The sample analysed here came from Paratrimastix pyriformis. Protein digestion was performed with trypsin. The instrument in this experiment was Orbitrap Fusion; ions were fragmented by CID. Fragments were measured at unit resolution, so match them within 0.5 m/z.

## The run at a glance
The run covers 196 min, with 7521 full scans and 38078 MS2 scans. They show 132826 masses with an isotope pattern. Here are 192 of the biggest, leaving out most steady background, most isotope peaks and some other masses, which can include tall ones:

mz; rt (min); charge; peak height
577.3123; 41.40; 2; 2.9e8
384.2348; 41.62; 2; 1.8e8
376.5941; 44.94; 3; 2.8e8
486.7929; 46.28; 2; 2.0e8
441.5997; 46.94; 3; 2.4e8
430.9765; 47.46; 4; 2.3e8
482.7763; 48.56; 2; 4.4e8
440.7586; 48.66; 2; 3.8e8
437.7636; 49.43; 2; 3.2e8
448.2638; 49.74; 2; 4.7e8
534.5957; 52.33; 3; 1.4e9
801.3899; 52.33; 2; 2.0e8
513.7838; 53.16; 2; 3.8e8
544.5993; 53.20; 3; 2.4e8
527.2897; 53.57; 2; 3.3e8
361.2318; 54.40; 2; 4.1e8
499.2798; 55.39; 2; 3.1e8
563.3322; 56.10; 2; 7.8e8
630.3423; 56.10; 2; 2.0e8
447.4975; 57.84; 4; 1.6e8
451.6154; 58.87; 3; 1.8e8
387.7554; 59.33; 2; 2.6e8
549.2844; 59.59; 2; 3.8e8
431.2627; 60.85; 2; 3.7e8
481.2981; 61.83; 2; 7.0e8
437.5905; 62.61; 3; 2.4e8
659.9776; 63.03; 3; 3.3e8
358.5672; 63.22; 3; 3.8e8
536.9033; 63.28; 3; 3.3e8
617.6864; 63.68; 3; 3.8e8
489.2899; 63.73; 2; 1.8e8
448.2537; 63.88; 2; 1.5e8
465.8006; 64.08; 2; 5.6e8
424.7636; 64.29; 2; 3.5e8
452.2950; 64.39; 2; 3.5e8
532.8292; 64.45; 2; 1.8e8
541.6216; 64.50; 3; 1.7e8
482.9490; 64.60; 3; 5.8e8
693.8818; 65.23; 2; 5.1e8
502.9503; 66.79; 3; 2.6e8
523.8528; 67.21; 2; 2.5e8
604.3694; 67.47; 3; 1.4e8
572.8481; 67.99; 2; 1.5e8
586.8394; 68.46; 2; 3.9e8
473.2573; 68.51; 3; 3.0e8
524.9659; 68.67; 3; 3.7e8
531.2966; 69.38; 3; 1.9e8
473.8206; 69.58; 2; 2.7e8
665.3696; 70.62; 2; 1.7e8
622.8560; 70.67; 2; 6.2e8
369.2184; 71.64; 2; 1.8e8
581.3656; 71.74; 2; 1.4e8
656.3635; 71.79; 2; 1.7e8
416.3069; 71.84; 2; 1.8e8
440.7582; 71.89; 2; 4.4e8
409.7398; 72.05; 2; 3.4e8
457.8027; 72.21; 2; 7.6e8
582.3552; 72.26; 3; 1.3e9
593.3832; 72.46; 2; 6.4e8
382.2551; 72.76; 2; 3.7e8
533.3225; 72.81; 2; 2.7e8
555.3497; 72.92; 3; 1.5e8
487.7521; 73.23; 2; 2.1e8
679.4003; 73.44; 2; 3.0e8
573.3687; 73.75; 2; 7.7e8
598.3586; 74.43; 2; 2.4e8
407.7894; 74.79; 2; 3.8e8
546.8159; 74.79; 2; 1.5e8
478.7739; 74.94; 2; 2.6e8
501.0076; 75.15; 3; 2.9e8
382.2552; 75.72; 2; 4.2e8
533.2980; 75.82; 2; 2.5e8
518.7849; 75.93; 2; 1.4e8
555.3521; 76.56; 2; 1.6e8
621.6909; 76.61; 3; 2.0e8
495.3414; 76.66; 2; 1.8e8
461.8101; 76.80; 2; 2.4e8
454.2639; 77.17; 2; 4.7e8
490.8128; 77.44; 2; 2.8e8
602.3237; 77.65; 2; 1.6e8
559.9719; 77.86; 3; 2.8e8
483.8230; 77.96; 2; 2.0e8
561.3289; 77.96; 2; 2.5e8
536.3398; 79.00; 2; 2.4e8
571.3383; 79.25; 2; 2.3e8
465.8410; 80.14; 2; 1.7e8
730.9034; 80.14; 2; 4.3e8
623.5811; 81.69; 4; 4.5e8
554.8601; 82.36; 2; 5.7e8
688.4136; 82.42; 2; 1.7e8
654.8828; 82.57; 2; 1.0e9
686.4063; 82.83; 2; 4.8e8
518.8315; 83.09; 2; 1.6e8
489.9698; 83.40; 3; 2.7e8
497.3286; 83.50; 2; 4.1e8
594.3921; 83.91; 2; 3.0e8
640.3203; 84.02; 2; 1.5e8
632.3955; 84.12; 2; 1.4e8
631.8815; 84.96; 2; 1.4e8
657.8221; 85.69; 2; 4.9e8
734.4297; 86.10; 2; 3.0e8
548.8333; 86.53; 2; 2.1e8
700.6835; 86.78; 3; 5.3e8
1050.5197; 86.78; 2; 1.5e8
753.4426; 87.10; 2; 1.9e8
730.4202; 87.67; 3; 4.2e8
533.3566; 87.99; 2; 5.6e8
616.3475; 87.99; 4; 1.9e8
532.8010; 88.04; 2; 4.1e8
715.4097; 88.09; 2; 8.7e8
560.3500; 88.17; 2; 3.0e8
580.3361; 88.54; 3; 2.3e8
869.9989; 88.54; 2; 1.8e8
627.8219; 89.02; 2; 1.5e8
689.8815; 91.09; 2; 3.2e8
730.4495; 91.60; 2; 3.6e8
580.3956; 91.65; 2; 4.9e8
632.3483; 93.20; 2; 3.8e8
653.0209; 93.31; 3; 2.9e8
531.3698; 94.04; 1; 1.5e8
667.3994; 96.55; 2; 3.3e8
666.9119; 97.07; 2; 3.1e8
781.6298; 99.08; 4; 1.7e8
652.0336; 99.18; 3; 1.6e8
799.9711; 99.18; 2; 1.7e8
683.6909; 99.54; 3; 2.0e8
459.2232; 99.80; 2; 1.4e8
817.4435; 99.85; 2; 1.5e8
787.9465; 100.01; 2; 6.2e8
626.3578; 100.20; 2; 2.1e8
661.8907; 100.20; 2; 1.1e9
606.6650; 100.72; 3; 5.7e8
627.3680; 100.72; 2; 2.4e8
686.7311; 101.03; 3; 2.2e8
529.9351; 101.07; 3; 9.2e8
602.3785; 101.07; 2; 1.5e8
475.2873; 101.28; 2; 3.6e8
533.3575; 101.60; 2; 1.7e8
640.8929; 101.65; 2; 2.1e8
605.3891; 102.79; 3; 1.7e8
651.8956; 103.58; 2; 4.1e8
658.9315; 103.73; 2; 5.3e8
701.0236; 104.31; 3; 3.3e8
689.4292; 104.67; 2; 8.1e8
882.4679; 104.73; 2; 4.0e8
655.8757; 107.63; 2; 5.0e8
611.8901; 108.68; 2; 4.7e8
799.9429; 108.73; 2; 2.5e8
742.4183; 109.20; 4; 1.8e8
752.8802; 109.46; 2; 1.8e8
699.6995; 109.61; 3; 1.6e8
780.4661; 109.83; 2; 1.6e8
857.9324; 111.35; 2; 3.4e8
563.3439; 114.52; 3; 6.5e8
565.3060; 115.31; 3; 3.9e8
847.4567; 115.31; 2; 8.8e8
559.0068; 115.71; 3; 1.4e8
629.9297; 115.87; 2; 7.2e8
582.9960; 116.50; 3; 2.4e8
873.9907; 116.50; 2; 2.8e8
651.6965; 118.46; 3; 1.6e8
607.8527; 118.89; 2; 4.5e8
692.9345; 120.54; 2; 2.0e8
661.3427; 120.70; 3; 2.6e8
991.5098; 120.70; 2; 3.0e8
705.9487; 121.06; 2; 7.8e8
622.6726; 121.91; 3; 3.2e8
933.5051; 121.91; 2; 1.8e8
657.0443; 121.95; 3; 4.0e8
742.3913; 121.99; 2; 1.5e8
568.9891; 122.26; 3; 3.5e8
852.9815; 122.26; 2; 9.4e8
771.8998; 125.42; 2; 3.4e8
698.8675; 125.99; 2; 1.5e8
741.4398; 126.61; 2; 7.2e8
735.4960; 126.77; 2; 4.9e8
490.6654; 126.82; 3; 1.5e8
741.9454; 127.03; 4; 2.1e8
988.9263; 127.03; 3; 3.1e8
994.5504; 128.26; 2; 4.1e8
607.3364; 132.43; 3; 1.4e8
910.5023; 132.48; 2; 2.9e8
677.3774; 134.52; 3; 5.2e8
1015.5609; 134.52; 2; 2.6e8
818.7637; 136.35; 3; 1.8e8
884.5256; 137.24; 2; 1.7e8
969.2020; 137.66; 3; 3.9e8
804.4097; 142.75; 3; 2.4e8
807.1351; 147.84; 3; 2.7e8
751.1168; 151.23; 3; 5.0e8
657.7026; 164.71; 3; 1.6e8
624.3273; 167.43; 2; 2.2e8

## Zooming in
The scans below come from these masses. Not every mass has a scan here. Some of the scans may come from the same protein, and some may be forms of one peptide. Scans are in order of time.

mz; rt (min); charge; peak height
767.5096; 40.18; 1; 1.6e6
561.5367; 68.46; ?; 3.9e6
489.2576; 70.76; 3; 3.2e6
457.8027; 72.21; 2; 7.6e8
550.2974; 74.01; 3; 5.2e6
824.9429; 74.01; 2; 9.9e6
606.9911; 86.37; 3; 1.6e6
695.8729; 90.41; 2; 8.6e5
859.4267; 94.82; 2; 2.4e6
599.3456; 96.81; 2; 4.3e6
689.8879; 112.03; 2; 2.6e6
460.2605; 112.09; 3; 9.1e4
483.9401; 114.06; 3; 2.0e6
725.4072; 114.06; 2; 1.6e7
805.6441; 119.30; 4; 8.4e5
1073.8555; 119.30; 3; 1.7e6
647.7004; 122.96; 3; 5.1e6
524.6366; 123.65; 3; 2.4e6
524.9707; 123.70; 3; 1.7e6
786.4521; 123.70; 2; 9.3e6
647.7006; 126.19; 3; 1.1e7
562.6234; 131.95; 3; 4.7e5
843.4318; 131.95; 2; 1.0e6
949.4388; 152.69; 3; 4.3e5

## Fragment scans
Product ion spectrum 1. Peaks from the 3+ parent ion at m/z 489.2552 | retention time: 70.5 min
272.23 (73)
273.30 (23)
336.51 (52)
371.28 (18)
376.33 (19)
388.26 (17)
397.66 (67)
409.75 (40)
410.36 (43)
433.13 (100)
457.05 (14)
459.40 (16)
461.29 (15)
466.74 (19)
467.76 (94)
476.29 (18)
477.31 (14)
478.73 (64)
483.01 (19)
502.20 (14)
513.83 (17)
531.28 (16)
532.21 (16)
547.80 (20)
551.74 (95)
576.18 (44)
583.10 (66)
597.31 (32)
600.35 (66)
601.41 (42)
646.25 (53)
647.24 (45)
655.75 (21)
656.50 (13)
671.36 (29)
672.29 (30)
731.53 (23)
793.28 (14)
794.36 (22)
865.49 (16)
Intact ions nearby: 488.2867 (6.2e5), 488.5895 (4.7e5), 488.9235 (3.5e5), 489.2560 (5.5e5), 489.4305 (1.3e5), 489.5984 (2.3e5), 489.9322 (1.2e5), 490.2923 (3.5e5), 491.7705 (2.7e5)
Assignment: (tmt)-GTVIAM(ox)DC(cam)VPR at M+2 (90%)
Labelled peaks: y2 = 272.23, y3 = 371.28, y4 = 531.28, y5 = 646.25, y6 = 793.28, y6++ = 397.66, y7++ = 433.13, b2 = 388.26, b4 = 600.35, b5 = 671.36, b5++ = 336.51, b6++ = 409.75, a3 = 459.40

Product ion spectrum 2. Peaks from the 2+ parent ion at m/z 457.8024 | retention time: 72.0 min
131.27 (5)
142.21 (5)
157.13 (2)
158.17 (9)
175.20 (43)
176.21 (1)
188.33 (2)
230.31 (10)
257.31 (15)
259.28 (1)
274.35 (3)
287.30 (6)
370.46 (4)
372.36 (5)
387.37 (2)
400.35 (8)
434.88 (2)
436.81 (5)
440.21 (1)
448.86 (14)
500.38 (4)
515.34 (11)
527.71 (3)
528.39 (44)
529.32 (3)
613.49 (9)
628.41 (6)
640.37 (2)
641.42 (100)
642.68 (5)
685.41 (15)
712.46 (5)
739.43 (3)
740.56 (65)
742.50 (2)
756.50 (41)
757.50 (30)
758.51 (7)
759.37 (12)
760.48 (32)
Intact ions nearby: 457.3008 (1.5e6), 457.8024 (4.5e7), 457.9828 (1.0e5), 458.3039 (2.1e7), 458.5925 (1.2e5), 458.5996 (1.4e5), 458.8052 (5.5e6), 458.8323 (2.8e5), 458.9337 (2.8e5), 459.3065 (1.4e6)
Assignment: (tmt)-GLGAIVR (80%) or something unlisted (20%)
Labelled peaks: y1 = 175.20, y2 = 274.35, y3 = 387.37, y5 = 515.34, y6 = 628.41, b1 = 287.30, b2 = 400.35, b4 = 528.39, b5 = 641.42, b6 = 740.56, y1-H2O = 157.13, y1-NH3 = 158.17, y2-NH3 = 257.31, a1 = 259.28, a2 = 372.36, a4 = 500.38, a5 = 613.49, a6 = 712.46, parent-H2O++ = 448.86, b4 isotope = 529.32

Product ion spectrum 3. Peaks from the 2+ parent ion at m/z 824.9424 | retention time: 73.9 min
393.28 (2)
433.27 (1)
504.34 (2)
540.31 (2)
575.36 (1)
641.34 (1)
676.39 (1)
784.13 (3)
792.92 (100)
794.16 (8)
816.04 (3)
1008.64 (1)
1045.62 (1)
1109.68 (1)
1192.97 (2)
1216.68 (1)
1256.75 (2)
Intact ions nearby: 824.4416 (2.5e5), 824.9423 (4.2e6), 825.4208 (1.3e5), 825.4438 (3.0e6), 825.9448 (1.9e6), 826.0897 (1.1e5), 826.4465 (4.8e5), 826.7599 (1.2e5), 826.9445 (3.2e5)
Assignment: (tmt)-YFTGQM(ox)TAAGK(tmt) (90%)
Labelled peaks: y2 = 433.27, y3 = 504.34, y4 = 575.36, b1 = 393.28, b2 = 540.31, b3 = 641.34, b9 = 1216.68, parent-H2O++ = 816.04

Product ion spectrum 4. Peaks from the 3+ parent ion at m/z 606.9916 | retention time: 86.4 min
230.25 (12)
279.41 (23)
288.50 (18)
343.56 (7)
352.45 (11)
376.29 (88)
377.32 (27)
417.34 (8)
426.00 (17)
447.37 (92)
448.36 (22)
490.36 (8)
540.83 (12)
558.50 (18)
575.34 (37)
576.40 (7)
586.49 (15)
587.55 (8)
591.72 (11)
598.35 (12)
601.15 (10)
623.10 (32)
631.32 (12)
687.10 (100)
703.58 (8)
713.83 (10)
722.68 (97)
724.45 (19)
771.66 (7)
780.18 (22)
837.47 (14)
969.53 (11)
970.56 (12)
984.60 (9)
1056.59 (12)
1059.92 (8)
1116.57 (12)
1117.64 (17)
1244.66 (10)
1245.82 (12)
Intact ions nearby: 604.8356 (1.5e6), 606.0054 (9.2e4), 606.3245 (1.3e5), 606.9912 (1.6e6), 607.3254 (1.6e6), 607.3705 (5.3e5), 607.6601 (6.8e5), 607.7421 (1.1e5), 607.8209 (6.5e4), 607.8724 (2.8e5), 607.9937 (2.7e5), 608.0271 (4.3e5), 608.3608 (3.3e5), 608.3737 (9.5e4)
Assignment: FIEAEHELFGAQAK(tmt) (99%)
Labelled peaks: y1 = 376.29, y2 = 447.37, y3 = 575.34, y3++ = 288.50, y5 = 703.58, y5++ = 352.45, y6++ = 426.00, y12++ = 780.18, b8 = 969.53, b9 = 1116.57, b11 = 1244.66, b11++ = 623.10, b12++ = 687.10, b13++ = 722.68, b13-NH3++ or b13-H2O++ = 713.83, parent-H2O+++ = 601.15, y1 isotope = 377.32, y2 isotope = 448.36, y3 isotope = 576.40

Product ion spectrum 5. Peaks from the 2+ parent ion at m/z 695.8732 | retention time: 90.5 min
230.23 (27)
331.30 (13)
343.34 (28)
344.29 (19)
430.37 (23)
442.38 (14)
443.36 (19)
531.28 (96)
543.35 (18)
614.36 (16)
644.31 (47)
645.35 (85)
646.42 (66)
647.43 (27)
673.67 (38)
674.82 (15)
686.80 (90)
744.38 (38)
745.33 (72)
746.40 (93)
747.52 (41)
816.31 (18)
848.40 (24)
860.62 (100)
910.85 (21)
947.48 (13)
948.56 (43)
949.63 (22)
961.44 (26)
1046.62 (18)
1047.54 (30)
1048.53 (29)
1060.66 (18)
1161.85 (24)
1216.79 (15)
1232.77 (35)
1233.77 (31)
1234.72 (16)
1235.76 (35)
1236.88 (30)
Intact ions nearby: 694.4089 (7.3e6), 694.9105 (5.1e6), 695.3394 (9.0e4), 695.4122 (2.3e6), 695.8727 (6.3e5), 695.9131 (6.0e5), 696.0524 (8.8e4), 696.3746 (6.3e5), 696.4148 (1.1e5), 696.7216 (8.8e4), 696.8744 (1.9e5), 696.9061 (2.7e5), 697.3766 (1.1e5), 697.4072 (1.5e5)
Assignment: (tmt)-TVIAMDC(cam)VPR (99%)
Labelled peaks: y4 = 531.28, y7 = 848.40, y8 = 961.44, y9 = 1060.66, b1 = 331.30, b2 = 430.37, b3 = 543.35, b4 = 614.36, b5 = 745.33, b6 = 860.62, b9 = 1216.79, parent-H2O++ = 686.80

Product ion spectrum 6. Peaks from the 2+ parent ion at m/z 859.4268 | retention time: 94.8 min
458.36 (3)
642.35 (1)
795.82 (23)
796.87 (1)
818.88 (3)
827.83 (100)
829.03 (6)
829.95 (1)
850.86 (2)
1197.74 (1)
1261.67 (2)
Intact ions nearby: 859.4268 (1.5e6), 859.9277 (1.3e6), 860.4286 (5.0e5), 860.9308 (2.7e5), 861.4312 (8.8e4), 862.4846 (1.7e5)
Assignment: (tmt)-LDALSSM(ox)GGVM(ox)GYR (60%) or something unlisted (40%)
Labelled peaks: b2 = 458.36, b4 = 642.35

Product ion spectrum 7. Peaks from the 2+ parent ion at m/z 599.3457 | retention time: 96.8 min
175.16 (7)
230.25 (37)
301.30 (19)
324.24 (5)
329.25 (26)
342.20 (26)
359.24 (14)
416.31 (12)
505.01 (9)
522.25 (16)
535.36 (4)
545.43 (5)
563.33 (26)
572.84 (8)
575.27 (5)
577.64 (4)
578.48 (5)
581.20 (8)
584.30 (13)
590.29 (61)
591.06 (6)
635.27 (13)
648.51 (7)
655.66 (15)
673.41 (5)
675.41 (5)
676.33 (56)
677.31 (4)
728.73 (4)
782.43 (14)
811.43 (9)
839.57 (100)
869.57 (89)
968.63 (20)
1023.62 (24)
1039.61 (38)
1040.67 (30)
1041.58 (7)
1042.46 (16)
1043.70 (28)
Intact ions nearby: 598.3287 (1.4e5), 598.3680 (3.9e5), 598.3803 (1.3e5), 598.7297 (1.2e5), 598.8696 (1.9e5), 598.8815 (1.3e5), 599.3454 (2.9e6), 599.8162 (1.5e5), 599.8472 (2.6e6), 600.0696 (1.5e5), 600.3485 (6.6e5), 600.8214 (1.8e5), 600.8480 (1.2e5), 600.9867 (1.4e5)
Assignment: (tmt)-VSFIYPSR (99%)
Labelled peaks: y1 = 175.16, y3 = 359.24, y4 = 522.25, y5 = 635.27, y6 = 782.43, y7 = 869.57, b1 = 329.25, b2 = 416.31, b3 = 563.33, b4 = 676.33, b5 = 839.57, b7 = 1023.62, y3-NH3 = 342.20, b3-H2O = 545.43, a1 = 301.30, a3 = 535.36, a4 = 648.51, parent-H2O++ = 590.29, b4 isotope = 677.31

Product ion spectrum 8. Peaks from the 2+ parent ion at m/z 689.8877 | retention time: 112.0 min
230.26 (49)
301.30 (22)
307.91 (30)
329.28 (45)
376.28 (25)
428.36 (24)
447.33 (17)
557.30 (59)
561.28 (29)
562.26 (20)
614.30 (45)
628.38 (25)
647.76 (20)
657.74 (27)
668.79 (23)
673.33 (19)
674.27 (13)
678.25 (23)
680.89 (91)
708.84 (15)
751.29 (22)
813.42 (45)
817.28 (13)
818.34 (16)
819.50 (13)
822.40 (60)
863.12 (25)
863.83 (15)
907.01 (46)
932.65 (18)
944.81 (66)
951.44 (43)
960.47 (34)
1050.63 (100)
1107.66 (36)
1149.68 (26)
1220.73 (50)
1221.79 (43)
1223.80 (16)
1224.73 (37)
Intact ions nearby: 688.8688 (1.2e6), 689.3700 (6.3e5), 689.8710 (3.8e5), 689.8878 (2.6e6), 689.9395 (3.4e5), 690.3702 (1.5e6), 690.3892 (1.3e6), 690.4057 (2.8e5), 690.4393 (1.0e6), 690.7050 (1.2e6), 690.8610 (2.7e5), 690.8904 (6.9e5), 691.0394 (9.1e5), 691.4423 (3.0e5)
Assignment: (tmt)-VVEAANFFPR (99%)
Labelled peaks: y6 = 751.29, y6++ = 376.28, y7 = 822.40, y8 = 951.44, y9 = 1050.63, b1 = 329.28, b2 = 428.36, b3 = 557.30, b4 = 628.38, b6 = 813.42, b7 = 960.47, b8 = 1107.66, a1 = 301.30, parent-H2O++ = 680.89

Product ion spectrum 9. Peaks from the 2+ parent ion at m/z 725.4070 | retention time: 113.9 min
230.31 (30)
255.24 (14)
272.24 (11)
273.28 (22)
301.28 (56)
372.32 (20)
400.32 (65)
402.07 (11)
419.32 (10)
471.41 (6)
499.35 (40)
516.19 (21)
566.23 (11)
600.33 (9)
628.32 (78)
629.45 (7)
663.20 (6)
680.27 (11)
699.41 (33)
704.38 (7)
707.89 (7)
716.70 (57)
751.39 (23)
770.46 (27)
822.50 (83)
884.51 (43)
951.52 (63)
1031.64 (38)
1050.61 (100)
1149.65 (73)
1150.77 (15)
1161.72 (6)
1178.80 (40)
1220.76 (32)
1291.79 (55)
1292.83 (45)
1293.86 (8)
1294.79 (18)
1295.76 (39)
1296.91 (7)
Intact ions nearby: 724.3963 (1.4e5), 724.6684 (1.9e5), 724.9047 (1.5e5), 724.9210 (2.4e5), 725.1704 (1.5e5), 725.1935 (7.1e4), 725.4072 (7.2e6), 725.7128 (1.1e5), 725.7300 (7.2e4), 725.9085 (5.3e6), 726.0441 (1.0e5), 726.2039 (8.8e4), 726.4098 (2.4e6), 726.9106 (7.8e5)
Relative to scan 8, the neutral mass is about 71.04 Da heavier. Recurring here: that scan's y6, y7, y8 and y9. Moved by the same mass: that scan's b1 to 400.32 (b2 here), b2 to 499.35 (b3 here), b3 to 628.32 (b4 here), b4 to 699.41 (b5 here), b6 to 884.51 (b7 here).
Assignment: (tmt)-AVVEAANFFPR (99%)
Labelled peaks: y2 = 272.24, y3 = 419.32, y4 = 566.23, y5 = 680.27, y6 = 751.39, y7 = 822.50, y8 = 951.52, y9 = 1050.61, y10 = 1149.65, b1 = 301.28, b2 = 400.32, b3 = 499.35, b4 = 628.32, b5 = 699.41, b6 = 770.46, b7 = 884.51, b8 = 1031.64, b9 = 1178.80, y2-NH3 = 255.24, b9-NH3 = 1161.72, a1 = 273.28, a2 = 372.32, a3 = 471.41, a4 = 600.33, parent-H2O++ = 716.70, b4 isotope = 629.45, y10 isotope = 1150.77

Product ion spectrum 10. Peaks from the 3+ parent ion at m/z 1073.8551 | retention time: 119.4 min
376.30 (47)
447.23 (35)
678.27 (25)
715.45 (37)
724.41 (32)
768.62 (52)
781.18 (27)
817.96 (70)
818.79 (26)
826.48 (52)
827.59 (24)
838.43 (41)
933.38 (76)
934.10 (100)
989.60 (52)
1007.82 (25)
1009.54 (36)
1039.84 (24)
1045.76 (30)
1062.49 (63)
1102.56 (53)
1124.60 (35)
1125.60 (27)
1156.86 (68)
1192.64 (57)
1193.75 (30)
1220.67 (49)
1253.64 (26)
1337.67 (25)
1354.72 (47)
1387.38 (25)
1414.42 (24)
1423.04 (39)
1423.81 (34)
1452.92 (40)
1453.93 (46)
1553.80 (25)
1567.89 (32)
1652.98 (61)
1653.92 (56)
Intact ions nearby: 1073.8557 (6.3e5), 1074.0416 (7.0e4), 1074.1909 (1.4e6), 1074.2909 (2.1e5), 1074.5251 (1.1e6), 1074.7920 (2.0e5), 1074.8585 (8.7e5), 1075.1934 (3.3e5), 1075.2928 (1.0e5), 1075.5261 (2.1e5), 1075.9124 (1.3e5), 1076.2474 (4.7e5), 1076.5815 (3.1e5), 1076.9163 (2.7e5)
Assignment: (tmt)-DQIESM(ox)GGEFLTVNVTEDGNGGGGYAK(tmt) (99%)
Labelled peaks: y1 = 376.30, y2 = 447.23, y5 = 724.41, y7 = 838.43, y9 = 1009.54, y10 = 1124.60, y11 = 1253.64, y12 = 1354.72, y12++ = 678.27, y13 = 1453.93, y14 = 1567.89, b4 = 715.45, b9 = 1192.64, b11 = 1452.92, b12 = 1553.80, b13 = 1652.98, b15++ = 933.38, b25++ = 1387.38, b26++ = 1423.04, y12-NH3 = 1337.67, b13-H2O++ = 817.96, b17-H2O++ = 1039.84, y10 isotope = 1125.60, b9 isotope = 1193.75, b13 isotope = 1653.92

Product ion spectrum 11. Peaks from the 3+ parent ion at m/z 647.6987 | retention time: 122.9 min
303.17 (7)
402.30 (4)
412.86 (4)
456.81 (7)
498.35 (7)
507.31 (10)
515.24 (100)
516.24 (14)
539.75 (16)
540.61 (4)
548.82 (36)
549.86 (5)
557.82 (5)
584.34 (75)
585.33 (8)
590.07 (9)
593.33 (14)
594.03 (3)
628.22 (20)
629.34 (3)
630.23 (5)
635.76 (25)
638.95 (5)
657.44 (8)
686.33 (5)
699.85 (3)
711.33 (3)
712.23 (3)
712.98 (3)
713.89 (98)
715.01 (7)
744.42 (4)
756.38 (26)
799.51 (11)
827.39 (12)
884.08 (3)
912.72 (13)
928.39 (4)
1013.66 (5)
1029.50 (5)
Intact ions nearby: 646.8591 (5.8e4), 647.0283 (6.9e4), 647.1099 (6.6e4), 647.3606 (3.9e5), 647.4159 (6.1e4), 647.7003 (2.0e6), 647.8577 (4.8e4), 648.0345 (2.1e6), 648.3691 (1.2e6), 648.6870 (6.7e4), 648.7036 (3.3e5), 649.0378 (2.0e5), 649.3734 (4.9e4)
Assignment: (tmt)-EVDIIITTAQIPN(deam)QR (70%) or (tmt)-EVDIIITTAQIPNQ(deam)R (25%)
The doubt is over which residue is modified.
Labelled peaks (first sequence): y2 = 303.17, y4 = 515.24, y6 = 756.38, y7 = 827.39, y8 = 928.39, y9 = 1029.50, b4 = 686.33, b5 = 799.51, b6 = 912.72, b7 = 1013.66, b7++ = 507.31, b8++ = 557.82, b9++ = 593.33, b10++ = 657.44, b11++ = 713.89, b14++ = 884.08, b8-H2O++ = 548.82, b9-H2O++ = 584.34, y5 or y11++ = 628.22, y4 isotope = 516.24

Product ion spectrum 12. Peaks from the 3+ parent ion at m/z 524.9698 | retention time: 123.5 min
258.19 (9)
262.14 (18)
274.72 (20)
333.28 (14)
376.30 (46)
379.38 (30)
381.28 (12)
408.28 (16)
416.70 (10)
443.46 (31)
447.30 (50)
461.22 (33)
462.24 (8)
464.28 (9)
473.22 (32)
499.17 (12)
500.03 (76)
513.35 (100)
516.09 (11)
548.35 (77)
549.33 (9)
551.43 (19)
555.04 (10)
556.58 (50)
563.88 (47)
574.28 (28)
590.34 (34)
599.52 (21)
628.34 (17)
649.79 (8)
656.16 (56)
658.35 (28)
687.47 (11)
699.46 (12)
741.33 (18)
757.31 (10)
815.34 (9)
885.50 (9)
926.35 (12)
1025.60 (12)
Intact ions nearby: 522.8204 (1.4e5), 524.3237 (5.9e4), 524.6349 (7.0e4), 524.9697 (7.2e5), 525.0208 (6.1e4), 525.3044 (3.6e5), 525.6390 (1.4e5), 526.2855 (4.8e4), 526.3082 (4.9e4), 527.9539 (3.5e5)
Assignment: (tmt)-DAELVQLLQASR at M+1 (99%)
Labelled peaks: y2 = 262.14, y3 = 333.28, y4 = 461.22, y5 = 574.28, y6 = 687.47, y7 = 815.34, y7++ = 408.28, b4 = 658.35, b5 = 757.31, b5++ = 379.38, b6 = 885.50, b6++ = 443.46, b7++ = 500.03, b8++ = 556.58, b10++ = 656.16, b11++ = 699.46, y4 isotope = 462.24

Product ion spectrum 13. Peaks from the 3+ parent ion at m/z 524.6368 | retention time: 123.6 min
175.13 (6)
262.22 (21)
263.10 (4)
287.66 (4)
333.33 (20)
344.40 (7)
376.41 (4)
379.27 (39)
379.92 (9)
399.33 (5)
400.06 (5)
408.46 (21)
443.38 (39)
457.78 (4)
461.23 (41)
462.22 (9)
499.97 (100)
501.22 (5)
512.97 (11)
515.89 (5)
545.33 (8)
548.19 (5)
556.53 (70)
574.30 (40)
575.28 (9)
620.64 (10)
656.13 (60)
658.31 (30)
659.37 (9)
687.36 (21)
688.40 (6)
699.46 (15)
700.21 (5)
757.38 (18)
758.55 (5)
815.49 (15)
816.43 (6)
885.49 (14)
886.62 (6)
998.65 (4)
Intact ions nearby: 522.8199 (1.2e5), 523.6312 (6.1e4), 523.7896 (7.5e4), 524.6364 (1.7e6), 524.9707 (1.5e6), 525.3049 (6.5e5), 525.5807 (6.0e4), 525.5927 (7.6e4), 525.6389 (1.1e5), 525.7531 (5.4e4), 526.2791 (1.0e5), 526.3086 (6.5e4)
Assignment: (tmt)-DAELVQLLQASR (99%)
Labelled peaks: y1 = 175.13, y2 = 262.22, y3 = 333.33, y4 = 461.23, y5 = 574.30, y5++ = 287.66, y6 = 687.36, y6++ = 344.40, y7 = 815.49, y7++ = 408.46, y8++ = 457.78, b3 = 545.33, b4 = 658.31, b5 = 757.38, b5++ = 379.27, b6 = 885.49, b6++ = 443.38, b7 = 998.65, b7++ = 499.97, b8++ = 556.53, b9++ = 620.64, b10++ = 656.13, b11++ = 699.46, y4 isotope = 462.22, y5 isotope = 575.28, b4 isotope = 659.37, y6 isotope = 688.40, b5 isotope = 758.55, y7 isotope = 816.43, b6 isotope = 886.62

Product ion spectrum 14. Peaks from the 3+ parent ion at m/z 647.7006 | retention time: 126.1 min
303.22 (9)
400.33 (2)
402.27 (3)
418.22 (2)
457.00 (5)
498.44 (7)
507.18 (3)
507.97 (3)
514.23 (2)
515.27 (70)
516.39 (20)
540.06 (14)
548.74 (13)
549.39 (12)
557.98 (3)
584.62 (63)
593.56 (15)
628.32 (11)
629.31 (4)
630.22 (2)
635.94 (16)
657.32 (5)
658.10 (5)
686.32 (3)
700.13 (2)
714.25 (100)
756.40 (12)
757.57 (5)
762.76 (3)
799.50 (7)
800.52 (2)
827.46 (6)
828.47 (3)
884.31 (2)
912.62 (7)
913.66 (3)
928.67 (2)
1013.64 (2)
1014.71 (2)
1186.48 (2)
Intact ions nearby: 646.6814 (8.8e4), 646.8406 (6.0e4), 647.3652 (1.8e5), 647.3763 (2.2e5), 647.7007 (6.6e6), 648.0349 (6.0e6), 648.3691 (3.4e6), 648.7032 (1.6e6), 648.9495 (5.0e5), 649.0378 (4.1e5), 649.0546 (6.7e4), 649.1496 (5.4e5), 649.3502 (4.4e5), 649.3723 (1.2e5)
Assignment: (tmt)-EVDIIITTAQIPN(deam)QR (80%) or (tmt)-EVDIIITTAQIPNQ(deam)R (15%)
The doubt is over which residue is modified.
Labelled peaks (first sequence): y2 = 303.22, y3 = 418.22, y4 = 515.27, y5 = 628.32, y6 = 756.40, y7 = 827.46, b4 = 686.32, b5 = 799.50, b6 = 912.62, b7 = 1013.64, b8++ = 557.98, b9++ = 593.56, b10++ = 657.32, b11++ = 714.25, b12++ = 762.76, b8-H2O++ = 548.74, b9-H2O++ = 584.62, y4 isotope = 516.39, y5 isotope = 629.31, y6 isotope = 757.57, b5 isotope = 800.52, y7 isotope = 828.47, b6 isotope = 913.66

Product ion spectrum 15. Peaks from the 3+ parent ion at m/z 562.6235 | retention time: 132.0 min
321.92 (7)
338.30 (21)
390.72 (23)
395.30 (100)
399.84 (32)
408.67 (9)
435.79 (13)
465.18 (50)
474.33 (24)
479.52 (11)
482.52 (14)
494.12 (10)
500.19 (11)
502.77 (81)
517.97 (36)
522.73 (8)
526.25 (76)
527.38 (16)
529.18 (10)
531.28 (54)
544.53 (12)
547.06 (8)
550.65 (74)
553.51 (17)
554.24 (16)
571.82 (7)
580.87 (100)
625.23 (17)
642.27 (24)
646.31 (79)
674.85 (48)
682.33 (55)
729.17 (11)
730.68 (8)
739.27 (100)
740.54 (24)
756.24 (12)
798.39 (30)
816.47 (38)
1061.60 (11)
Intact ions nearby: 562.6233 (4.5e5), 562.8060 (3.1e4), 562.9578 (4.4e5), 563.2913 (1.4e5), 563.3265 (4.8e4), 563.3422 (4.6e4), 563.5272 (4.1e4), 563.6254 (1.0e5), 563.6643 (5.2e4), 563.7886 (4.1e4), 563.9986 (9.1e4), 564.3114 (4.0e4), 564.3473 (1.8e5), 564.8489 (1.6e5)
Assignment: (tmt)-LDALSSMGGVMGYR (99%)
Labelled peaks: y2 = 338.30, y3 = 395.30, y4 = 526.25, y5 = 625.23, y6 = 682.33, y7 = 739.27, y8++ = 435.79, y9++ = 479.52, b3 = 529.18, b4 = 642.27, b4++ = 321.92, b6 = 816.47, b7++ = 474.33, b8++ = 502.77, b9 = 1061.60, b9++ = 531.28, b10++ = 580.87, b11++ = 646.31, b12++ = 674.85, b13++ = 756.24, b6-H2O = 798.39, b7-H2O++ = 465.18, b10-H2O++ = 571.82, y4 isotope = 527.38

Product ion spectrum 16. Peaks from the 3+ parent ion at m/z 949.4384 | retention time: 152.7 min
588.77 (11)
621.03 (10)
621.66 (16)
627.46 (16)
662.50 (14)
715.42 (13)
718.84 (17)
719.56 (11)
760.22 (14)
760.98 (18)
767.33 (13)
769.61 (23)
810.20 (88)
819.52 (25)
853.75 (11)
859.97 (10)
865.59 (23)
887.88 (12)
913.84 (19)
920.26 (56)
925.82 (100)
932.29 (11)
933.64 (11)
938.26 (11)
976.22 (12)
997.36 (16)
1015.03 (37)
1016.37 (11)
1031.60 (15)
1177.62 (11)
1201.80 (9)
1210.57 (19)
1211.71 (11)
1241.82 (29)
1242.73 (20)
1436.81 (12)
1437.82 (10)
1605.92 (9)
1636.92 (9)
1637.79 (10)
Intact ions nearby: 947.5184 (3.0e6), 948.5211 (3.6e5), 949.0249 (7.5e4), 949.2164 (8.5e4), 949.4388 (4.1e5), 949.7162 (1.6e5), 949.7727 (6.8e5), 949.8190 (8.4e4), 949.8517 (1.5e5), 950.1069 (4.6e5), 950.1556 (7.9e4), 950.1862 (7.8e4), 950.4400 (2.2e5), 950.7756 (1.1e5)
Assignment: (tmt)-DQIESMGGEFLTVNVTEDGNGGGGYA (60%) or something unlisted (40%)
Labelled peaks: y9 = 767.33, y11 = 997.36, y13 = 1210.57, b4 = 715.42, b6 = 933.64, b9++ = 588.77, b10++ = 662.50, b11 = 1436.81, b11++ = 718.84, b12++ = 769.61, b13 = 1636.92, b15++ = 925.82, b16++ = 976.22, b13-H2O++ = 810.20, b17-H2O++ = 1031.60, y13 isotope = 1211.71, b11 isotope = 1437.82, b13 isotope = 1637.79

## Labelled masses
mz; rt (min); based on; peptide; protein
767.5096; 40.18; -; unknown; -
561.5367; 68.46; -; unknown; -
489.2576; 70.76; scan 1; (tmt)-GTVIAM(ox)DC(cam)VPR at M+2; NAD(P) transhydrogenase, mitochondrial (B0F474)
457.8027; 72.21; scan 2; (tmt)-GLGAIVR (uncertain); NAD(P) transhydrogenase, mitochondrial (B0F474), if the peptide is right
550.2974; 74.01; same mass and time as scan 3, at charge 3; (tmt)-YFTGQM(ox)TAAGK(tmt); NAD(P) transhydrogenase, mitochondrial (B0F474)
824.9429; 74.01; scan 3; (tmt)-YFTGQM(ox)TAAGK(tmt); NAD(P) transhydrogenase, mitochondrial (B0F474)
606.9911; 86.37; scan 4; FIEAEHELFGAQAK(tmt); NAD(P) transhydrogenase, mitochondrial (B0F474)
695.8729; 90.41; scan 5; (tmt)-TVIAMDC(cam)VPR; NAD(P) transhydrogenase, mitochondrial (B0F474)
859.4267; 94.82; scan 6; (tmt)-LDALSSM(ox)GGVM(ox)GYR (uncertain); NAD(P) transhydrogenase, mitochondrial (B0F474), if the peptide is right
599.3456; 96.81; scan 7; (tmt)-VSFIYPSR; NAD(P) transhydrogenase, mitochondrial (B0F474)
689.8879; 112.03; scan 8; (tmt)-VVEAANFFPR; NAD(P) transhydrogenase, mitochondrial (B0F474)
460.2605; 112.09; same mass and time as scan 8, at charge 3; (tmt)-VVEAANFFPR; NAD(P) transhydrogenase, mitochondrial (B0F474)
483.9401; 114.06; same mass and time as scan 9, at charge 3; (tmt)-AVVEAANFFPR; NAD(P) transhydrogenase, mitochondrial (B0F474)
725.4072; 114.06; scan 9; (tmt)-AVVEAANFFPR; NAD(P) transhydrogenase, mitochondrial (B0F474)
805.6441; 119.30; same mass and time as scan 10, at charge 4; (tmt)-DQIESM(ox)GGEFLTVNVTEDGNGGGGYAK(tmt); NAD(P) transhydrogenase, mitochondrial (B0F474)
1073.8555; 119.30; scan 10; (tmt)-DQIESM(ox)GGEFLTVNVTEDGNGGGGYAK(tmt); NAD(P) transhydrogenase, mitochondrial (B0F474)
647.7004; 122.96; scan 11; (tmt)-EVDIIITTAQIPN(deam)QR (site uncertain); NAD(P) transhydrogenase, mitochondrial (B0F474)
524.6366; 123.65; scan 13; (tmt)-DAELVQLLQASR; NAD(P) transhydrogenase, mitochondrial (B0F474)
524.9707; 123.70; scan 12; (tmt)-DAELVQLLQASR at M+1; NAD(P) transhydrogenase, mitochondrial (B0F474)
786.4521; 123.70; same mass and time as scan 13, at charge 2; (tmt)-DAELVQLLQASR; NAD(P) transhydrogenase, mitochondrial (B0F474)
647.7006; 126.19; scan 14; (tmt)-EVDIIITTAQIPN(deam)QR (site uncertain); NAD(P) transhydrogenase, mitochondrial (B0F474)
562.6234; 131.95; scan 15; (tmt)-LDALSSMGGVMGYR; NAD(P) transhydrogenase, mitochondrial (B0F474)
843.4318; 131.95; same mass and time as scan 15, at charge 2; (tmt)-LDALSSMGGVMGYR; NAD(P) transhydrogenase, mitochondrial (B0F474)
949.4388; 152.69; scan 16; (tmt)-DQIESMGGEFLTVNVTEDGNGGGGYA (uncertain); NAD(P) transhydrogenase, mitochondrial (B0F474), if the peptide is right

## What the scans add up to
- Scans 1, 3, 4, 5, 7, 8, 9, 10, 11, 12, 13, 14 and 15: 11 peptides of NAD(P) transhydrogenase, mitochondrial (PAPYR_8461, B0F474). These scans cover residues 631-661, 668-703, 743-769 and 775-803 of its 1151 residues. Scans 2, 6 and 16 may belong here too.